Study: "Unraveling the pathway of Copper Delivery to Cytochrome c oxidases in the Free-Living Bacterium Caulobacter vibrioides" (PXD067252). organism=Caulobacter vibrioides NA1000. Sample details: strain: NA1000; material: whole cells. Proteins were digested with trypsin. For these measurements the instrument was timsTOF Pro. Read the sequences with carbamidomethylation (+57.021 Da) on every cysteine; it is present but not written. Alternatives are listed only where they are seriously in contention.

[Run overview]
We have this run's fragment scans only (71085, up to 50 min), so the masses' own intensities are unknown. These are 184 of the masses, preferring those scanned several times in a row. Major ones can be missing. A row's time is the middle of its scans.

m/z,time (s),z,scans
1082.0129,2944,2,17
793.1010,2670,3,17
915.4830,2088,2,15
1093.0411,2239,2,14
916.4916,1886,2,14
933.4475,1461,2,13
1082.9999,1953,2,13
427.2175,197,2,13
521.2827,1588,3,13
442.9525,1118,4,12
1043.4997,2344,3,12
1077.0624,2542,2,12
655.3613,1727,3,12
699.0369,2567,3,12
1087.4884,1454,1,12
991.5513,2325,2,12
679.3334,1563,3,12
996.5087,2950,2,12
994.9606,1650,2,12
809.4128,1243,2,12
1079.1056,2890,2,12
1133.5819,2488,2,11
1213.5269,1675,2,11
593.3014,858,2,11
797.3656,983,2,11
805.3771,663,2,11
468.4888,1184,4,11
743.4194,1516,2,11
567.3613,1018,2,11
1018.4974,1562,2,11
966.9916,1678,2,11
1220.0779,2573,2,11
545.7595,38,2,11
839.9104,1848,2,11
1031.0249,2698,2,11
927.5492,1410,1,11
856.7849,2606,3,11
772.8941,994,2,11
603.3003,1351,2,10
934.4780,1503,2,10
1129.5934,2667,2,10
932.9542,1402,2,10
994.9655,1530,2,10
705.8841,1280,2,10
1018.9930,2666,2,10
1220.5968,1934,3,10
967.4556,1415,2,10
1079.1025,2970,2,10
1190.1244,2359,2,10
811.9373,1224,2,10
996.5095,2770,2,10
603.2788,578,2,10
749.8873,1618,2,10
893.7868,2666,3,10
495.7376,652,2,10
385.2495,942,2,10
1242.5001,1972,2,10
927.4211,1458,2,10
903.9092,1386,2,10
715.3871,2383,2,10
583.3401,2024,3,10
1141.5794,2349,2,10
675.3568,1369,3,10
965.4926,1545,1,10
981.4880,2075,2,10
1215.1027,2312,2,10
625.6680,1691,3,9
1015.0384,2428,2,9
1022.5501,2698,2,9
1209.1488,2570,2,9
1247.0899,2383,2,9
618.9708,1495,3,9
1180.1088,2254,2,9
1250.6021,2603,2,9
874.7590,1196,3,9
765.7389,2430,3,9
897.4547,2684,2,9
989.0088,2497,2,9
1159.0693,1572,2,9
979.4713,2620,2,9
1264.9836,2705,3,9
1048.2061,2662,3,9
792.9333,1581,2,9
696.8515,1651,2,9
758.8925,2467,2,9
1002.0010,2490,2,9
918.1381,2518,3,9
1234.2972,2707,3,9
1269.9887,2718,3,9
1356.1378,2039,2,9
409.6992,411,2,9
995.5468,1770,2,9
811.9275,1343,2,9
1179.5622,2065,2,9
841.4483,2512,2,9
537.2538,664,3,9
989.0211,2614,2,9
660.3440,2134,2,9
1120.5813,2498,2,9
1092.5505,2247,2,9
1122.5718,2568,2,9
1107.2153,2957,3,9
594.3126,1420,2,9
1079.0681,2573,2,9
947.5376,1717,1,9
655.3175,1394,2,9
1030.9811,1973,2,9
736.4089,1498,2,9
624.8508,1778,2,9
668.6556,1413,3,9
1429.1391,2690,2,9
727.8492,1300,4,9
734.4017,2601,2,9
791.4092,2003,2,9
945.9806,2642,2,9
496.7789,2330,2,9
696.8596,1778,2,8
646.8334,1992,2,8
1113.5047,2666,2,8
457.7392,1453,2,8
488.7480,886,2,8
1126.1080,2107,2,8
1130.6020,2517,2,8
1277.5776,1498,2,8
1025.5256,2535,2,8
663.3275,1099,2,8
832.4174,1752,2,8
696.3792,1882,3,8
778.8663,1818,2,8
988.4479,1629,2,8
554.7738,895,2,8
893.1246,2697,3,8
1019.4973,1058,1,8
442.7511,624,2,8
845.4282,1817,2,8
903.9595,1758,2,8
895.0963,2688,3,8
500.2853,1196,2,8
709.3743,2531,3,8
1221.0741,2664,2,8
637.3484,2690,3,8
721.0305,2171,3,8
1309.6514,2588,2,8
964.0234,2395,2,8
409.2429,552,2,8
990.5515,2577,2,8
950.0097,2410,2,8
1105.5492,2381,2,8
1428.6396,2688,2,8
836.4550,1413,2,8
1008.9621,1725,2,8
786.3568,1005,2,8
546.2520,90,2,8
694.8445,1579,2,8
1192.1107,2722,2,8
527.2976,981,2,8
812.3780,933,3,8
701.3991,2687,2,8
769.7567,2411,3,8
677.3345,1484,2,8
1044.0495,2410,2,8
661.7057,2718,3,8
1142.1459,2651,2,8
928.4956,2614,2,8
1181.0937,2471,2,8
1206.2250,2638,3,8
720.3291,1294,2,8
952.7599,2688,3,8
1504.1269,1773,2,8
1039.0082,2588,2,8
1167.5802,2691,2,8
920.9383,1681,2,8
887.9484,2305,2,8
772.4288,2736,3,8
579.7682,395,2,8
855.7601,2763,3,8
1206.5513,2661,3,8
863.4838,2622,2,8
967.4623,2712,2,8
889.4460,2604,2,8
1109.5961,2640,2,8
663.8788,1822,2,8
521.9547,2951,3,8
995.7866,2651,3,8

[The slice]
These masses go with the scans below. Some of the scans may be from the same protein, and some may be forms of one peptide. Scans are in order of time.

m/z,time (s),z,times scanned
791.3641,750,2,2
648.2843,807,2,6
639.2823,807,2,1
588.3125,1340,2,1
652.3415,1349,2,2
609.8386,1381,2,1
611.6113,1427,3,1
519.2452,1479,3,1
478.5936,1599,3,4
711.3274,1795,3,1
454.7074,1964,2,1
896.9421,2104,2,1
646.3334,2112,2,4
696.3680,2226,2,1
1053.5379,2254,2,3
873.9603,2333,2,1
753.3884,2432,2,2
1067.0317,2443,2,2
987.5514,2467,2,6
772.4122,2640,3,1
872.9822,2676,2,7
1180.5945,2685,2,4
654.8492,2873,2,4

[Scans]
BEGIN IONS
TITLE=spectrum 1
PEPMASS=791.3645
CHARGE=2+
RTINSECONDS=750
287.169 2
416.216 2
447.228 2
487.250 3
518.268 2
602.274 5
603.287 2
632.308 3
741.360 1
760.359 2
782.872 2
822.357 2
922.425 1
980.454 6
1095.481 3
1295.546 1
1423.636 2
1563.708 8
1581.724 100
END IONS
Annotated peaks: y5 = 447.228 | y6 +A = 518.268 | y7 +N = 632.308 | y8 +Q = 760.359 | y10 +GY = 980.454 | y11 +D = 1095.481 | y13 +EA = 1295.546 | y14 +K = 1423.636 | b3 +TGK = 287.169 | b4 +E = 416.216 | b5 +A = 487.250 | b6 +D = 602.274 | b8 +GY = 822.357 | prec = 1581.724
Top hit: TGKEADGYQNAGASGR
Confidence: confident
From: Vitamin B12 receptor (CCNA_01826, A0A0H3C7I0)

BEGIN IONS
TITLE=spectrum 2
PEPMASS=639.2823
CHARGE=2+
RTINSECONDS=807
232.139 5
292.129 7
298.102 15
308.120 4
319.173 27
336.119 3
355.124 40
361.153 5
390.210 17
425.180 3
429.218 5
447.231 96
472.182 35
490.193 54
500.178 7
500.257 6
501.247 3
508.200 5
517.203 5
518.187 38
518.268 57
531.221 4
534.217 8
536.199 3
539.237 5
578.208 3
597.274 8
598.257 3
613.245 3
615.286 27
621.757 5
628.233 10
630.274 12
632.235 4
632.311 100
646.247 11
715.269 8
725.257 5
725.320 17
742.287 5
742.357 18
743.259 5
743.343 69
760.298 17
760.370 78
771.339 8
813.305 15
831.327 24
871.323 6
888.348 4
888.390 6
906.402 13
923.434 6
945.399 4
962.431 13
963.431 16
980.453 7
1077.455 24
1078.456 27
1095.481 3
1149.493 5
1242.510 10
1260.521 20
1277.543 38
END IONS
Annotated peaks: y2 +GR = 232.139 | y3 +S = 319.173 | y4 +A = 390.210 | y5 +G = 447.231 | y6 +A = 518.268 | y7 +N = 632.311 | y8 +Q = 760.370 | y9 +Y = 923.434 | y10 +G = 980.453 | y11 +D = 1095.481 | b3 +(pyro)-EAD = 298.102 | b4 +G = 355.124 | b5 +Y = 518.187 | b6 +Q = 646.247 | b8 +NA = 831.327 | b9 +G = 888.348 | y5-H2O = 429.218 | y6-H2O = 500.257 | y6-NH3 = 501.247 | y7-NH3 = 615.286 | y8-H2O = 742.357 | y8-NH3 = 743.343 | y9-NH3 = 906.402 | y10-NH3 = 963.431 | y11-NH3 = 1078.456 | y11-H2O²⁺ = 539.237 | y12-NH3 = 1149.493 | b5-H2O = 500.178 | b6-H2O = 628.233 | b7-NH3 = 743.259 | b9-NH3 = 871.323 | a5 = 490.193 | prec-H2O²⁺ = 630.274 | prec = 1277.543 | YQ internal = 292.129 | DGY internal = 336.119
Top hit: (pyro)-EADGYQNAGASGR
Confidence: tentative
From: Vitamin B12 receptor (CCNA_01826, A0A0H3C7I0), if the peptide is right

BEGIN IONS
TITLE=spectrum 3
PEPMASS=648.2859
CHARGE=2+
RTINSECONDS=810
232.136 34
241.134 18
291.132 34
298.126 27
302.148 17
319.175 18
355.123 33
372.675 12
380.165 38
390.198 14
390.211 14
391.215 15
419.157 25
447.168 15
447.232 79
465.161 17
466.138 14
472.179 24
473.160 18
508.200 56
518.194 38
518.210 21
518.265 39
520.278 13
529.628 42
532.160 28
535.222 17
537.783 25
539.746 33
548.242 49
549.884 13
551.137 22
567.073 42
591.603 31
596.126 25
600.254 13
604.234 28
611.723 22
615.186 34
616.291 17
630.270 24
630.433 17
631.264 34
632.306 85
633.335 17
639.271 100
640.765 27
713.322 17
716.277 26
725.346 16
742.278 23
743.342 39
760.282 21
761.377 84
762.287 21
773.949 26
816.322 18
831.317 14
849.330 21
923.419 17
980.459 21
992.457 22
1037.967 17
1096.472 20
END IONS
Relative to scan 1, the neutral mass is about 286.16 Da lighter. Shared peaks include scan 1's y5, y6, y7 and y10.
Annotated peaks: y3 +SGR = 319.175 | y4 +A = 390.211 | y5 +G = 447.232 | y6 +A = 518.265 | y7 +N = 632.306 | y9 +YQ = 923.419 | y10 +G = 980.459 | y11²⁺ +D = 548.242 | b8 = 849.330 | y3-NH3 = 302.148 | y8-NH3 = 743.342 | b4-H2O = 355.123 | b5-H2O = 518.194 | b7-H2O = 760.282 | b8-H2O = 831.317 | prec-H2O²⁺ = 639.271
Top hit: EADGYQNAGASGR
Confidence: confident
From: Vitamin B12 receptor (CCNA_01826, A0A0H3C7I0)

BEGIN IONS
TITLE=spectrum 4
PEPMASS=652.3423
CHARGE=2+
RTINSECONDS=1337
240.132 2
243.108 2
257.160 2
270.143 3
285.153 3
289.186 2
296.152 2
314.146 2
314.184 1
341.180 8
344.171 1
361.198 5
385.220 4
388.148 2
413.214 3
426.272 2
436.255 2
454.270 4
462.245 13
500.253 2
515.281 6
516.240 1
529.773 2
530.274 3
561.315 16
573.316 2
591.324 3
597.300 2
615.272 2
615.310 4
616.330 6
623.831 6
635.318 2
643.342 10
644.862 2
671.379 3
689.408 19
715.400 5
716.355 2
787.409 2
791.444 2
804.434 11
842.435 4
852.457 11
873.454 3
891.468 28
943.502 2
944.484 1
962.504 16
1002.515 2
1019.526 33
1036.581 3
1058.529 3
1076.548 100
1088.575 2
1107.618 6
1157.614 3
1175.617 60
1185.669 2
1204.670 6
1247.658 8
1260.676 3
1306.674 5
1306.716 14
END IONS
Annotated peaks: y2 +WR = 361.198 | y3 +T = 462.245 | y4 +V = 561.315 | y5 +K = 689.408 | y6 +D = 804.434 | y7 +S = 891.468 | y8 +A = 962.504 | y9 +G = 1019.526 | y10 +G = 1076.548 | y11 +V = 1175.617 | y12²⁺ +A = 623.831 | b4 = 285.153 | b6 +GA = 413.214 | b8 +SD = 615.272 | b10 +KV = 842.435 | y2-NH3 = 344.171 | y6-NH3 = 787.409 | y7-H2O = 873.454 | y10-H2O = 1058.529 | y10-H2O²⁺ = 529.773 | y11-H2O = 1157.614 | a4 = 257.160 | a6 = 385.220
Top hit: GAVGGASDKVTWR
Confidence: confident
From: Vitamin B12 receptor (CCNA_01826, A0A0H3C7I0)

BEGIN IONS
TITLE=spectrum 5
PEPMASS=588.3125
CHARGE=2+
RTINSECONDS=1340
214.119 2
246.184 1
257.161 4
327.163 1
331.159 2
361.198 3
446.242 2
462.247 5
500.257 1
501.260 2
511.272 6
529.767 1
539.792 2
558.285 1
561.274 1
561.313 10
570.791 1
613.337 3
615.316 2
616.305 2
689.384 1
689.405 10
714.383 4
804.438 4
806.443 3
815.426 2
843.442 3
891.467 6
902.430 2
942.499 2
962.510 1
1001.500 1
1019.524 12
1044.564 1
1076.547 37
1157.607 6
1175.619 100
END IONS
Against scan 4, the neutral mass is about 128.06 Da lighter. Shared peaks include scan 4's y3, y4, y5, y6, y7, y8, y9 and y10. Shifted by that mass: that scan's b10 to 714.383 (b8 here).
Annotated peaks: y2 +WR = 361.198 | y3 +T = 462.247 | y4 +V = 561.313 | y5 +K = 689.405 | y6 +D = 804.438 | y7 +S = 891.467 | y7²⁺ = 446.242 | y8 +A = 962.510 | y9 +G = 1019.524 | y10 +G = 1076.547 | b3 +VGG = 214.119 | b7 = 615.316 | b8 +V = 714.383 | b9 +T = 815.426 | b10 +W = 1001.500 | b10²⁺ = 501.260 | y10-H2O²⁺ = 529.767 | prec = 1175.619 | SDK internal = 331.159
Top hit: VGGASDKVTWR
Confidence: confident
From: Vitamin B12 receptor (CCNA_01826, A0A0H3C7I0)

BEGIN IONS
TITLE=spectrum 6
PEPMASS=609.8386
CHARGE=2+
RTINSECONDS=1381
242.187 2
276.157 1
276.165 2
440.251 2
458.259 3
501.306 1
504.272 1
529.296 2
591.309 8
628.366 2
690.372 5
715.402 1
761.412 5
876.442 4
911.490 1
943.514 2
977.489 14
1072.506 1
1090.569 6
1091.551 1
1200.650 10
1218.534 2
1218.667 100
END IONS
Annotated peaks: y2 +TR = 276.165 | y4 +VE = 504.272 | y5 +S = 591.309 | y6 +V = 690.372 | y7 +A = 761.412 | y8 +D = 876.442 | y9 +T = 977.489 | y10 +L = 1090.569 | b2 +KL = 242.187 | b4 +TD = 458.259 | b5 +A = 529.296 | b6 +V = 628.366 | b7 +S = 715.402 | b9 +VE = 943.514 | b4-H2O = 440.251 | prec = 1218.667
Top hit: KLTDAVSVETR
Confidence: confident
From: Vitamin B12 receptor (CCNA_01826, A0A0H3C7I0)

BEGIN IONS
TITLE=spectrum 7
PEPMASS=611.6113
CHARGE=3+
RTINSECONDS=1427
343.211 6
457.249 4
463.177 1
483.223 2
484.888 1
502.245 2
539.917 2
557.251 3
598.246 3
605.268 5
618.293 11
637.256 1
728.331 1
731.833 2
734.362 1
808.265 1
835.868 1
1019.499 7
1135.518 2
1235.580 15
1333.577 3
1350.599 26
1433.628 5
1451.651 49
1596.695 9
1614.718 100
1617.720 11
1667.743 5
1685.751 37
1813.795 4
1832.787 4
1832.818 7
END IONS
Annotated peaks: y3 +PAR = 343.211 | y4 +N = 457.249 | y6 +NY = 734.362 | y8 +RE = 1019.499 | y10 +TD = 1235.580 | y10²⁺ = 618.293 | y11 +D = 1350.599 | y12 +T = 1451.651 | y13 +Y = 1614.718 | y14 +A = 1685.751 | b4 = 483.223 | b5 +D = 598.246 | y11-NH3 = 1333.577 | y12-H2O = 1433.628 | y13-H2O = 1596.695 | y14-H2O = 1667.743 | prec = 1832.818
Top hit: FAYTDTDRENYNPAR
Confidence: confident
From: Vitamin B12 receptor (CCNA_01826, A0A0H3C7I0)

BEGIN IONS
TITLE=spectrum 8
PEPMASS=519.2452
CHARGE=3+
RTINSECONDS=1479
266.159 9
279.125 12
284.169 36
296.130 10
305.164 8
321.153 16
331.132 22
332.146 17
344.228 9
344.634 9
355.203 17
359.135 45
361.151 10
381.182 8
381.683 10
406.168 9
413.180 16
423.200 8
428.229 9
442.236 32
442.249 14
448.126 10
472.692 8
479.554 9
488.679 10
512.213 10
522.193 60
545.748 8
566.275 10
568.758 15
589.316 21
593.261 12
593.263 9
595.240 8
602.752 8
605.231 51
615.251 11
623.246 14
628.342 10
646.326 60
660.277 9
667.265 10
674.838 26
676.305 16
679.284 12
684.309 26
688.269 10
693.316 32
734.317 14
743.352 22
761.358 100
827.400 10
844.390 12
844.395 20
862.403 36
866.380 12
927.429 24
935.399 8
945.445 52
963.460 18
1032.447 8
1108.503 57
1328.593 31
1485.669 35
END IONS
Annotated peaks: y2 +HK = 284.169 | y3 +A = 355.203 | y4 +S = 442.236 | y5 +F = 589.316 | y6 +G = 646.326 | y7 +D = 761.358 | y7²⁺ = 381.182 | y8 +T = 862.403 | y9 +T(-h2o) = 945.445 | y10 +Y = 1108.503 | y12 +GY = 1328.593 | y13²⁺ +G = 693.316 | y2-H2O = 266.159 | y7-H2O = 743.352 | y8-H2O = 844.395 | y8-NH3²⁺ = 423.200 | y9-H2O = 927.429 | y10-H2O²⁺ = 545.748 | y13-H2O²⁺ = 684.309 | b6-H2O = 593.263 | b7-H2O = 676.305
Top hit: VAGGYYT(-h2o)TDGFSAHK
Confidence: fairly confident
From: Vitamin B12 receptor (CCNA_01826, A0A0H3C7I0)

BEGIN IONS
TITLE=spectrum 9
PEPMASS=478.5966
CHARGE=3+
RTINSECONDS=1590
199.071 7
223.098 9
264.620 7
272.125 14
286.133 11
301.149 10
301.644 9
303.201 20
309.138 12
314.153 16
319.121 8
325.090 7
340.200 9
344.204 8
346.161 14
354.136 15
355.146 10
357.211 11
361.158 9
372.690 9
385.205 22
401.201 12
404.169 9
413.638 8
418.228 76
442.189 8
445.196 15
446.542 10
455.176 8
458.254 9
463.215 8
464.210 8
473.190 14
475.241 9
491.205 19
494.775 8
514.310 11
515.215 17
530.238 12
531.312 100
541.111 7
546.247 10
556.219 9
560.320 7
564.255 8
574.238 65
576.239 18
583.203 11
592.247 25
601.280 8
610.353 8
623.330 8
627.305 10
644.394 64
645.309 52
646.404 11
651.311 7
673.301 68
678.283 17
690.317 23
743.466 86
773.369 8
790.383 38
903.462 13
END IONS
Annotated peaks: y3 +GVK = 303.201 | y4 +D = 418.228 | y5 +I = 531.312 | y6 +L = 644.394 | y7 +V = 743.466 | b3 +ESH = 354.136 | b4 +H = 491.205 | b5 +T = 592.247 | b6²⁺ +V = 346.161 | b7 +V = 790.383 | b8 +L = 903.462 | y4-NH3 = 401.201 | b2-H2O = 199.071 | b4-H2O = 473.190 | b5-H2O = 574.238 | b6-H2O = 673.301 | a5 = 564.255 | DGV internal = 272.125 | IDGV internal = 385.205 | HHTV internal = 475.241
Top hit: ESHHTVVLIDGVK
Confidence: confident
From: Vitamin B12 receptor (CCNA_01826, A0A0H3C7I0)

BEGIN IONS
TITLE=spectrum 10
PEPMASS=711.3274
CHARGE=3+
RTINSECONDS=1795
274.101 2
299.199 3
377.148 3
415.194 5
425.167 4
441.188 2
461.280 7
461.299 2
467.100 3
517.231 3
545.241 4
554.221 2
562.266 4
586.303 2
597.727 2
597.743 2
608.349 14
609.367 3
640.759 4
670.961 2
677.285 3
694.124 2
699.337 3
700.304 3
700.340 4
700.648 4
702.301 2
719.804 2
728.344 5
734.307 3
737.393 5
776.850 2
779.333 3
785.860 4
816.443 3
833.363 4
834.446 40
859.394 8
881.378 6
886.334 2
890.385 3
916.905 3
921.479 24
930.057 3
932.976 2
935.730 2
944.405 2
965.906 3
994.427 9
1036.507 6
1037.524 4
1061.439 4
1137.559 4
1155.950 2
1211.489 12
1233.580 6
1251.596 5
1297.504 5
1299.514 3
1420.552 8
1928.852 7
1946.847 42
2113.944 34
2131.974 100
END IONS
Annotated peaks: y4 = 461.280 | y5 +F = 608.349 | y6 +E = 737.393 | y7 +P = 834.446 | y8 +S = 921.479 | y9 +D = 1036.507 | y10 +T = 1137.559 | y11 +N = 1251.596 | y13²⁺ +GF = 728.344 | y14²⁺ +D = 785.860 | y15²⁺ +F = 859.394 | y16²⁺ +D = 916.905 | y17 +N = 1946.847 | b4 = 415.194 | b5 +F = 562.266 | b6 +D = 677.285 | b7 +G = 734.307 | b8 +F = 881.378 | b8²⁺ = 441.188 | b11 +NTD = 1211.489 | y7-H2O = 816.443 | y11-H2O = 1233.580 | y14-H2O²⁺ = 776.850 | y17-H2O = 1928.852 | b5-NH3 = 545.241 | b11-NH3²⁺ = 597.743 | b12-H2O²⁺ = 640.759 | prec = 2131.974 | NDF internal = 377.148
Top hit: GKNDFDGFNTDSPEFGRTK
Confidence: confident
From: Vitamin B12 receptor (CCNA_01826, A0A0H3C7I0)

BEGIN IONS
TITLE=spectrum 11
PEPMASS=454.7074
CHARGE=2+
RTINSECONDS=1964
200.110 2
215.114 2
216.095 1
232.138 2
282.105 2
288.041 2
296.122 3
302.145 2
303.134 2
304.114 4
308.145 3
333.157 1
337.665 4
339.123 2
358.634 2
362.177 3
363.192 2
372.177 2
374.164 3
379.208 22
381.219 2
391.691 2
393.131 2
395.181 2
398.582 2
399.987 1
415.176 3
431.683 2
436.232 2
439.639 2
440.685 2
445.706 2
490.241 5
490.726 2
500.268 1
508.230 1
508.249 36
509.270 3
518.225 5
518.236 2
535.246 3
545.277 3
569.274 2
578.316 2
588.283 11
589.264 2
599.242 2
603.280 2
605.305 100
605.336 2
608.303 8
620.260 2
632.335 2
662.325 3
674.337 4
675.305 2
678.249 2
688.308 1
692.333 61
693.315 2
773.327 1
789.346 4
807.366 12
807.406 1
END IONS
Annotated peaks: y2 +GR = 232.138 | y3 +F = 379.208 | y4 +E = 508.249 | y5 +P = 605.305 | y6 +S = 692.333 | y7 +D = 807.366 | b3 +TDS = 304.114 | y2-NH3 = 215.114 | y3-NH3 = 362.177 | y4-H2O = 490.241 | y5-NH3 = 588.283 | y6-H2O = 674.337 | y6-NH3 = 675.305 | y6-H2O²⁺ = 337.665 | y7-H2O = 789.346 | y7-H2O²⁺ = 395.181 | prec-H2O²⁺ = 445.706
Top hit: TDSPEFGR
Confidence: confident
From: Vitamin B12 receptor (CCNA_01826, A0A0H3C7I0)

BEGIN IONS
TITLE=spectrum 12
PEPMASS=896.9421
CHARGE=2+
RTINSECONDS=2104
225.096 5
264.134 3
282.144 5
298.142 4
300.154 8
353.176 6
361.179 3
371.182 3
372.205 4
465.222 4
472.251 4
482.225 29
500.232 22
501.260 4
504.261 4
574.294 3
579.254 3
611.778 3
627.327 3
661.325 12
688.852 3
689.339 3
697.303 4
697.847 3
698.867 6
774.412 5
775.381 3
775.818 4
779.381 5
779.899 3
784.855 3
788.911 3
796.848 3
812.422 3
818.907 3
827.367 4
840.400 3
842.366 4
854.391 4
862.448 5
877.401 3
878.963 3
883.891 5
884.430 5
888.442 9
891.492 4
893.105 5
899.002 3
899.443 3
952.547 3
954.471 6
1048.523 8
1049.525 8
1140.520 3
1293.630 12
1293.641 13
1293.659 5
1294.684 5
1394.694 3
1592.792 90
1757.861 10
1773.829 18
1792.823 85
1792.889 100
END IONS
Annotated peaks: y6 = 574.294 | y7 +S = 661.325 | y8 +L = 774.412 | y11 +TSS = 1049.525 | y13 +PF = 1293.641 | y14 +T = 1394.694 | y14²⁺ = 697.847 | y16 +PT = 1592.792 | b3 +AEP = 298.142 | b5 +TT = 500.232 | y14-H2O²⁺ = 688.852 | y14-NH3²⁺ = 689.339 | b5-H2O = 482.225 | PTT-H2O internal = 282.144 | PTT internal = 300.154
Top hit: AEPTTPFTSSLSAEAGAR
Confidence: fairly confident
From: Vitamin B12 receptor (CCNA_01826, A0A0H3C7I0)

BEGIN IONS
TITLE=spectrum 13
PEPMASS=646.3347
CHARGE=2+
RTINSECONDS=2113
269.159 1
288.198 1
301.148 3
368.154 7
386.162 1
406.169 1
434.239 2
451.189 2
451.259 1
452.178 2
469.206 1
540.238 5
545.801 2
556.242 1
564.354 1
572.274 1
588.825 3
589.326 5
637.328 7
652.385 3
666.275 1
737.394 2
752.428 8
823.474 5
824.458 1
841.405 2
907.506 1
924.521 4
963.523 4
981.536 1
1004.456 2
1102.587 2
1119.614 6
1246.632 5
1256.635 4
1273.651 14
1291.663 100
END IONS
Annotated peaks: y2 +IR = 288.198 | y3 +Y = 451.259 | y4 +L = 564.354 | y6 +TS = 752.428 | y7 +A = 823.474 | y8 +T = 924.521 | y9 +G = 981.536 | b5 = 368.154 | b6 +T = 469.206 | b7 +A = 540.238 | b10 +TSL = 841.405 | b11 +Y = 1004.456 | y3-NH3 = 434.239 | y8-NH3 = 907.506 | y9-H2O = 963.523 | y11-H2O = 1119.614 | y12-H2O²⁺ = 588.825 | y12-NH3²⁺ = 589.326 | b6-H2O = 451.189 | b6-NH3 = 452.178 | prec-H2O²⁺ = 637.328 | prec = 1291.663
Top hit: N(-nh3)GGVGTATSLYIR
Confidence: leaning
From: Vitamin B12 receptor (CCNA_01826, A0A0H3C7I0), if the peptide is right

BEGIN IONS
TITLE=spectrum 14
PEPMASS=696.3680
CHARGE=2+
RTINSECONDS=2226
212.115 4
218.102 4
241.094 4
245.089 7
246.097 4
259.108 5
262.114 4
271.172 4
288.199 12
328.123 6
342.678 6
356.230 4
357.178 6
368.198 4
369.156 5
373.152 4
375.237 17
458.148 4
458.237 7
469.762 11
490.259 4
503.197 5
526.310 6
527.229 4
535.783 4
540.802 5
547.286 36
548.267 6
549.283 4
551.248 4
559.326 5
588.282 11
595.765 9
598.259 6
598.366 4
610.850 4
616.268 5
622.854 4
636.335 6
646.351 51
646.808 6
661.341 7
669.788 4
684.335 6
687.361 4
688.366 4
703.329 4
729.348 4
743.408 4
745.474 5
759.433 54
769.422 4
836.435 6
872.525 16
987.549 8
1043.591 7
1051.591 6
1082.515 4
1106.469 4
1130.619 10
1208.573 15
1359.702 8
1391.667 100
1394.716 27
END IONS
Annotated peaks: y3 +ISR = 375.237 | y4 +D = 490.259 | y5 +G = 547.286 | y6 +V = 646.351 | y7 +L = 759.433 | y8 +L = 872.525 | y10 +GN = 1043.591 | y11 +S = 1130.619 | b2 +FN = 262.114 | b2-NH3 = 245.089 | b5-NH3 = 503.197 | b6-NH3 = 616.268 | b7-NH3 = 729.348 | prec-H2O²⁺ = 687.361
Top hit: FNSGNLLVGDISR
Confidence: confident
From: Vitamin B12 receptor (CCNA_01826, A0A0H3C7I0)

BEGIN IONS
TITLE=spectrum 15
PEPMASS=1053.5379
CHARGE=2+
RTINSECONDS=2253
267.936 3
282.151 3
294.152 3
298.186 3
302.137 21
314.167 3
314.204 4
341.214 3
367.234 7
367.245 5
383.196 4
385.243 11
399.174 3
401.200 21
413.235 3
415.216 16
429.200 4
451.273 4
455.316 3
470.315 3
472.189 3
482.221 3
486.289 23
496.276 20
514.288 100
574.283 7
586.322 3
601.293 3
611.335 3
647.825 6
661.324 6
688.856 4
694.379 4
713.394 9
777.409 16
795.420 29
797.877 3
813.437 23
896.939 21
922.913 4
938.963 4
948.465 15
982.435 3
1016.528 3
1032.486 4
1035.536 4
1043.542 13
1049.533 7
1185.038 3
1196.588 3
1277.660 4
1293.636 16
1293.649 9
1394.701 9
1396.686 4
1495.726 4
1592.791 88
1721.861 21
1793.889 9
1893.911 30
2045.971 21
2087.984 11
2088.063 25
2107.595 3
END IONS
Against scan 12, this peptide measures about 313.19 Da heavier. Shared peaks include scan 12's y6, y7, y11, y13, y14 and y16. Shifted by that mass: that scan's b3 to 611.335 (b6 here), b5 to 813.437 (b8 here).
Annotated peaks: y6 = 574.283 | y7 +S = 661.324 | y10 +SSL = 948.465 | y11 +T = 1049.533 | y12 +F = 1196.588 | y13 +P = 1293.649 | y14 +T = 1394.701 | y15 +T = 1495.726 | y16 +P = 1592.791 | y17 +E = 1721.861 | y18²⁺ +A = 896.939 | y19 +T = 1893.911 | b3 +IVT = 314.204 | b4 +A = 385.243 | b5 +E = 514.288 | b6 +P = 611.335 | b8 +TT = 813.437 | y11-NH3 = 1032.486 | y14-H2O²⁺ = 688.856 | y19-NH3²⁺ = 938.963 | b4-H2O = 367.234 | b5-H2O = 496.276 | b7-H2O = 694.379 | b8-H2O = 795.420 | a5 = 486.289 | VTAE internal = 401.200 | EPTT internal = 429.200
Top hit: IVTAEPTTPFTSSLSAEAGAR
Confidence: confident
From: Vitamin B12 receptor (CCNA_01826, A0A0H3C7I0)

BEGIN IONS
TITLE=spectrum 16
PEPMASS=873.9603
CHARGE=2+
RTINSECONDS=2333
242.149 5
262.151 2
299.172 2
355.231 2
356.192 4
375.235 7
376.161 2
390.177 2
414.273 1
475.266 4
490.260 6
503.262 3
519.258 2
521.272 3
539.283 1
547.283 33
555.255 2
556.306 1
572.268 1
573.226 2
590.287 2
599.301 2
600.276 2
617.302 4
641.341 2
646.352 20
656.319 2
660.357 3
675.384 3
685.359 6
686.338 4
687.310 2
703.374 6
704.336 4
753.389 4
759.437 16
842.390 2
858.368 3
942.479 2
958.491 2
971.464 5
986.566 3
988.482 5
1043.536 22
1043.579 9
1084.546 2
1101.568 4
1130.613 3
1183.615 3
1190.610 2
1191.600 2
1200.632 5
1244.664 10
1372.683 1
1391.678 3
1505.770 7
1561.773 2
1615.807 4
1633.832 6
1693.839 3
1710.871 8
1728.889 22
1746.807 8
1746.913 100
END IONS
Against scan 14, the neutral mass is about 355.18 Da heavier. Shared peaks include scan 14's y3, y4, y5, y6, y7, y10 and y11. Shifted by that mass: that scan's b2 to 617.302 (b6 here).
Annotated peaks: y2 +SR = 262.151 | y3 +I = 375.235 | y4 +D = 490.260 | y5 +G = 547.283 | y6 +V = 646.352 | y7 +L = 759.437 | y9 +NL = 986.566 | y10 +G = 1043.579 | y11 +S = 1130.613 | y12 +N = 1244.664 | y15 +GGF = 1505.770 | y15²⁺ = 753.389 | y16 +Q = 1633.832 | b2 +IQ = 242.149 | b3 +G = 299.172 | b4 +G = 356.192 | b5 +F = 503.262 | b6 +N = 617.302 | b7 +S = 704.336 | b10 +GNL = 988.482 | b11 +L = 1101.568 | b12 +V = 1200.632 | b14 +GD = 1372.683 | y16-H2O = 1615.807 | b6-NH3 = 600.276 | b7-NH3 = 687.310 | b9-NH3 = 858.368 | b10-NH3 = 971.464 | b11-NH3 = 1084.546 | b12-NH3 = 1183.615 | a5 = 475.266 | prec = 1746.913 | GGFN internal = 376.161 | QGGF internal = 390.177
Top hit: IQGGFNSGNLLVGDISR
Confidence: confident
From: Vitamin B12 receptor (CCNA_01826, A0A0H3C7I0)

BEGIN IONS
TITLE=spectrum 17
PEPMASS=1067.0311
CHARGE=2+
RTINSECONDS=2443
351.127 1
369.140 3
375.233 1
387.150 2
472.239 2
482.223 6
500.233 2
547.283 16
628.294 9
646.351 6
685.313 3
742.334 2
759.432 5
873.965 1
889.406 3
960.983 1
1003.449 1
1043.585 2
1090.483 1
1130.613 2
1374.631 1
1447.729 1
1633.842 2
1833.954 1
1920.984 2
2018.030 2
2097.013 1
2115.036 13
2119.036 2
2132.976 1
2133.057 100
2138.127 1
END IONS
Compared with scan 16, this peptide measures about 386.14 Da heavier. Recurring here: scan 16's y3, y5, y6, y7, y10, y11 and y16. Moved by the same mass: scan 16's b2 to 628.294 (b6 here), b3 to 685.313 (b7 here), b4 to 742.334 (b8 here), b5 to 889.406 (b9 here), b6 to 1003.449 (b10 here).
Annotated peaks: y3 +ISR = 375.233 | y5 +GD = 547.283 | y6 +V = 646.351 | y7 +L = 759.432 | y10 +GNL = 1043.585 | y11 +S = 1130.613 | y16 = 1633.842 | y17²⁺ +I = 873.965 | y18 +S = 1833.954 | y19 +S = 1920.984 | y19²⁺ = 960.983 | y20 +P = 2018.030 | b4 = 387.150 | b5 +I = 500.233 | b6 +Q = 628.294 | b7 +G = 685.313 | b8 +G = 742.334 | b9 +F = 889.406 | b10 +N = 1003.449 | b11 +S = 1090.483 | b14 +GNL = 1374.631 | b4-H2O = 369.140 | b5-H2O = 482.223 | a5 = 472.239 | prec = 2133.057
Top hit: DPSSIQGGFNSGNLLVGDISR
Confidence: confident
From: Vitamin B12 receptor (CCNA_01826, A0A0H3C7I0)

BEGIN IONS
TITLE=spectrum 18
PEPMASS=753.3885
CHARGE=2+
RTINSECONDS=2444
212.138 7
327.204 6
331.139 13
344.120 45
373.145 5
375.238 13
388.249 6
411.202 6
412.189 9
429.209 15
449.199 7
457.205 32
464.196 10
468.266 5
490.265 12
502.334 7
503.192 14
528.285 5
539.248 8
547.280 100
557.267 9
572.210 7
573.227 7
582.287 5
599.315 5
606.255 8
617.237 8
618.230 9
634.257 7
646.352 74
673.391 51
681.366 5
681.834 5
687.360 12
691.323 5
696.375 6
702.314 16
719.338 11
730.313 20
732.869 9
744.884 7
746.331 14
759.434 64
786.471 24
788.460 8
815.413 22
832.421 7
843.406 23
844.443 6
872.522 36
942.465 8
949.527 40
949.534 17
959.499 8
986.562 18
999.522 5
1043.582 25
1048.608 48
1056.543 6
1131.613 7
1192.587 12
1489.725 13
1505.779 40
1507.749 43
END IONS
Relative to scan 14, this peptide measures about 114.04 Da heavier. Shared peaks include scan 14's y3, y4, y5, y6, y7, y8 and y10.
Annotated peaks: y3 +ISR = 375.238 | y4 +D = 490.265 | y5 +G = 547.280 | y6 +V = 646.352 | y7 +L = 759.434 | y8 +L = 872.522 | y9 +N = 986.562 | y10 +G = 1043.582 | y13²⁺ +FNS = 696.375 | b7 = 634.257 | b10 +LLV = 959.499 | y13-H2O²⁺ = 687.360 | b6-NH3 = 503.192 | b7-NH3 = 617.237 | b8-NH3 = 730.313 | b9-NH3 = 843.406 | b10-NH3 = 942.465 | prec-NH3²⁺ = 744.884 | prec = 1505.779 | NSGN internal = 373.145
Top hit: GGFNSGNLLVGDISR
Confidence: confident
From: Vitamin B12 receptor (CCNA_01826, A0A0H3C7I0)

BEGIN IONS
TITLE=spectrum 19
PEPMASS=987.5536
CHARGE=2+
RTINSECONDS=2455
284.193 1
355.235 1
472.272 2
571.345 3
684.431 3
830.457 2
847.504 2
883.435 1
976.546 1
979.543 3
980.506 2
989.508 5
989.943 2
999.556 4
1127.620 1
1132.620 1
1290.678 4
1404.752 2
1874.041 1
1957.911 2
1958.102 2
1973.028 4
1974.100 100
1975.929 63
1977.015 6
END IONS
Annotated peaks: y10 = 999.556 | y11 +Q = 1127.620 | y12 +Y = 1290.678 | b4 = 472.272 | b5 +V = 571.345 | b6 +I = 684.431 | b7 +Y = 847.504 | b7-NH3 = 830.457 | prec = 1974.100
Top hit: TKELVIYQGLNAALLDGR
Confidence: fairly confident
From: Vitamin B12 receptor (CCNA_01826, A0A0H3C7I0)

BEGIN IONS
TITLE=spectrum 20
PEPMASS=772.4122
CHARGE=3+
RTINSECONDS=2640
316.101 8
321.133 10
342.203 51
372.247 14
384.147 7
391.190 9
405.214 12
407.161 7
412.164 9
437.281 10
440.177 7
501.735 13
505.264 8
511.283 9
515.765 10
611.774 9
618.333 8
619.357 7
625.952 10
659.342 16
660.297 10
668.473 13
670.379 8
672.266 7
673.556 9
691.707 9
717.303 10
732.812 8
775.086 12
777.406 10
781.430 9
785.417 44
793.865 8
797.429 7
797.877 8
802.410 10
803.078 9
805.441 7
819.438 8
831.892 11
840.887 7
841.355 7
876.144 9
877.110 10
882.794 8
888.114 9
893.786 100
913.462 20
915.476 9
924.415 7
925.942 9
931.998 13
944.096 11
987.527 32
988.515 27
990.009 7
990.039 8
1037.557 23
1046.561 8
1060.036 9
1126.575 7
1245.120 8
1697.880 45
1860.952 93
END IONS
Annotated peaks: y6 = 802.410 | y8²⁺ +LD = 515.765 | y14²⁺ = 785.417 | y15 +Q = 1697.880 | y16 +Y = 1860.952 | y17²⁺ +I = 987.527 | y18³⁺ +V = 691.707 | b3 +ELV = 342.203 | y9-NH3 = 1126.575 | b4-H2O = 437.281 | IYQ internal = 405.214
Top hit: ELVIYQGLNAALLDGRWNNR
Confidence: fairly confident
From: Vitamin B12 receptor (CCNA_01826, A0A0H3C7I0)

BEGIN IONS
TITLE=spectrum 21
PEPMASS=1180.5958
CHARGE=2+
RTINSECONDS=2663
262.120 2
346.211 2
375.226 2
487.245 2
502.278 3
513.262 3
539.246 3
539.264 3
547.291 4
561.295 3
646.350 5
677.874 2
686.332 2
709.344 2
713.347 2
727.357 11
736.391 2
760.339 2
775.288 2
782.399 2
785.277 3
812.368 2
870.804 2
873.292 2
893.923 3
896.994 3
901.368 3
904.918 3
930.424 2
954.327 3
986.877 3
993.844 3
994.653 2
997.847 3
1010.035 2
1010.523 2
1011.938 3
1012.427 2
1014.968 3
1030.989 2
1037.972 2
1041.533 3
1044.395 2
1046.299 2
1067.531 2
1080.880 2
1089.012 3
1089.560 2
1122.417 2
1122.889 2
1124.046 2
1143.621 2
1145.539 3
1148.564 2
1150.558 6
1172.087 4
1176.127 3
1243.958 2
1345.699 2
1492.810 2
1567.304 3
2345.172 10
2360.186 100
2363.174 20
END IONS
Relative to scan 17, the neutral mass is about 227.13 Da heavier. Recurring here: that scan's y5 and y6. Moved by the same mass: scan 17's b5 to 727.357 (b7 here).
Annotated peaks: y5 = 547.291 | y6 +V = 646.350 | y22²⁺ = 1124.046 | b7 = 727.357 | b7-H2O = 709.344 | prec-NH3²⁺ = 1172.087 | prec = 2360.186
Top hit: LNDPSSIQGGFNSGNLLVGDISR
Confidence: tentative
From: Vitamin B12 receptor (CCNA_01826, A0A0H3C7I0), if the peptide is right

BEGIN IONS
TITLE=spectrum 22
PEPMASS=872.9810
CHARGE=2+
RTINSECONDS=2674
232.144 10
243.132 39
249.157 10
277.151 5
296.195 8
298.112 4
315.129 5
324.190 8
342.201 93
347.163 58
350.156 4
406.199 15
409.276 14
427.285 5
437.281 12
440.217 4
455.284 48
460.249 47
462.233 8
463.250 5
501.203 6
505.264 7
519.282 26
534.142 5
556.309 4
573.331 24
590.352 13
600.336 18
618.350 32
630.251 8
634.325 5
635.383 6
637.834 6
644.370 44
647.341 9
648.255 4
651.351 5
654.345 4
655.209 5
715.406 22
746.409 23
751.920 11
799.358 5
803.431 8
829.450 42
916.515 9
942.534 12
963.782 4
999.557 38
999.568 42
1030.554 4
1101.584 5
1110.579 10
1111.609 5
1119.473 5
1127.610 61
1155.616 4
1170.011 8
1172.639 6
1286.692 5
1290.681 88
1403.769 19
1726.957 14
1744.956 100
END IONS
Compared with scan 19, the neutral mass is about 229.15 Da lighter. Recurring here: scan 19's y10, y11 and y12. Moved by the same mass: scan 19's b4 to 243.132 (b2 here), b5 to 342.201 (b3 here), b6 to 455.284 (b4 here), b7 to 618.350 (b5 here).
Annotated peaks: y2 +GR = 232.144 | y3 +D = 347.163 | y4 +L = 460.249 | y5 +L = 573.331 | y6 +A = 644.370 | y7 +A = 715.406 | y8 +N = 829.450 | y9 +L = 942.534 | y10 +G = 999.557 | y11 +Q = 1127.610 | y12 +Y = 1290.681 | y13 +I = 1403.769 | y14²⁺ +V = 751.920 | b2 +EL = 243.132 | b3 +V = 342.201 | b4 +I = 455.284 | b5 +Y = 618.350 | b6 +Q = 746.409 | b7 +G = 803.431 | b8 +L = 916.515 | b9 +N = 1030.554 | b10 +A = 1101.584 | b11 +A = 1172.639 | y5-NH3 = 556.309 | y9-NH3²⁺ = 463.250 | y11-NH3 = 1110.579 | b3-H2O = 324.190 | b4-H2O = 437.281 | b5-H2O = 600.336 | b11-NH3 = 1155.616 | a5 = 590.352 | prec = 1744.956 | IYQG internal = 462.233
Top hit: ELVIYQGLNAALLDGR
Confidence: confident
From: Vitamin B12 receptor (CCNA_01826, A0A0H3C7I0)

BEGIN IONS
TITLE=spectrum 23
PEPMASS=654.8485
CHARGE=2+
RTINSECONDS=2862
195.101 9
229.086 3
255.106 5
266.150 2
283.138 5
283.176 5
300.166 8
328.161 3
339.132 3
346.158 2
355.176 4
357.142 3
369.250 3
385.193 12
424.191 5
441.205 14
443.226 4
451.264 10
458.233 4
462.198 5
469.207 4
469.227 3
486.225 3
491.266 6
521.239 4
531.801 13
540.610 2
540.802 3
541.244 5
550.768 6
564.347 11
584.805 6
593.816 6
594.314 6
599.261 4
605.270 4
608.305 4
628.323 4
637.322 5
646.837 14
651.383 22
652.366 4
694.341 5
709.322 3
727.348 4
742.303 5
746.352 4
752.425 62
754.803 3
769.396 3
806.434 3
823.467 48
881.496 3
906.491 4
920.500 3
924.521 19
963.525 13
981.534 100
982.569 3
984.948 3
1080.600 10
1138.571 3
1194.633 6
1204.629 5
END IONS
Annotated peaks: y3 +YIR = 451.264 | y4 +L = 564.347 | y5 +S = 651.383 | y6 +T = 752.425 | y7 +A = 823.467 | y8 +T = 924.521 | y9 +G = 981.534 | y9²⁺ = 491.266 | y10 +V = 1080.600 | y10²⁺ = 540.802 | y12 +GG = 1194.633 | b4 = 328.161 | b6 +GT = 486.225 | y7-NH3 = 806.434 | y8-H2O = 906.491 | y9-H2O = 963.525 | y10-H2O²⁺ = 531.801 | b6-NH3 = 469.207 | b9-H2O = 727.348 | a4 = 300.166 | a6 = 458.233
Top hit: NGGVGTATSLYIR
Confidence: confident
From: Vitamin B12 receptor (CCNA_01826, A0A0H3C7I0)

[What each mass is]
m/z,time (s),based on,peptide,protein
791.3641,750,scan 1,TGKEADGYQNAGASGR,Vitamin B12 receptor (A0A0H3C7I0)
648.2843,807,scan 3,EADGYQNAGASGR,Vitamin B12 receptor (A0A0H3C7I0)
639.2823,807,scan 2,(pyro)-EADGYQNAGASGR (only a guess),"Vitamin B12 receptor (A0A0H3C7I0), if the peptide is right"
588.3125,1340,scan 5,VGGASDKVTWR,Vitamin B12 receptor (A0A0H3C7I0)
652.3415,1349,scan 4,GAVGGASDKVTWR,Vitamin B12 receptor (A0A0H3C7I0)
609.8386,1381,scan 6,KLTDAVSVETR,Vitamin B12 receptor (A0A0H3C7I0)
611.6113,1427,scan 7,FAYTDTDRENYNPAR,Vitamin B12 receptor (A0A0H3C7I0)
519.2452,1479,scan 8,VAGGYYT(-h2o)TDGFSAHK,Vitamin B12 receptor (A0A0H3C7I0)
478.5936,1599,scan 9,ESHHTVVLIDGVK,Vitamin B12 receptor (A0A0H3C7I0)
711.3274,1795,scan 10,GKNDFDGFNTDSPEFGRTK,Vitamin B12 receptor (A0A0H3C7I0)
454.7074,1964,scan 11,TDSPEFGR,Vitamin B12 receptor (A0A0H3C7I0)
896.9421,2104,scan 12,AEPTTPFTSSLSAEAGAR,Vitamin B12 receptor (A0A0H3C7I0)
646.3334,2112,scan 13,N(-nh3)GGVGTATSLYIR (uncertain),"Vitamin B12 receptor (A0A0H3C7I0), if the peptide is right"
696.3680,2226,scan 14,FNSGNLLVGDISR,Vitamin B12 receptor (A0A0H3C7I0)
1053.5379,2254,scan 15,IVTAEPTTPFTSSLSAEAGAR,Vitamin B12 receptor (A0A0H3C7I0)
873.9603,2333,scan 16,IQGGFNSGNLLVGDISR,Vitamin B12 receptor (A0A0H3C7I0)
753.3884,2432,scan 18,GGFNSGNLLVGDISR,Vitamin B12 receptor (A0A0H3C7I0)
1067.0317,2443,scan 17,DPSSIQGGFNSGNLLVGDISR,Vitamin B12 receptor (A0A0H3C7I0)
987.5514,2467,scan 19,TKELVIYQGLNAALLDGR,Vitamin B12 receptor (A0A0H3C7I0)
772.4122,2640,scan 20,ELVIYQGLNAALLDGRWNNR,Vitamin B12 receptor (A0A0H3C7I0)
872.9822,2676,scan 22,ELVIYQGLNAALLDGR,Vitamin B12 receptor (A0A0H3C7I0)
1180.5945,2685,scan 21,LNDPSSIQGGFNSGNLLVGDISR (uncertain),"Vitamin B12 receptor (A0A0H3C7I0), if the peptide is right"
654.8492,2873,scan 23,NGGVGTATSLYIR,Vitamin B12 receptor (A0A0H3C7I0)

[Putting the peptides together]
- Scans 1, 3, 4, 5, 6, 7, 8, 9, 10, 11, 12, 14, 15, 16, 17, 18, 19, 20, 22 and 23: 20 peptides of Vitamin B12 receptor (CCNA_01826, A0A0H3C7I0). These scans cover residues 93-105, 108-120, 123-143, 166-186, 193-236, 240-250, 256-294 and 297-311 of its 650 residues. Scans 2, 13 and 21 may belong here too.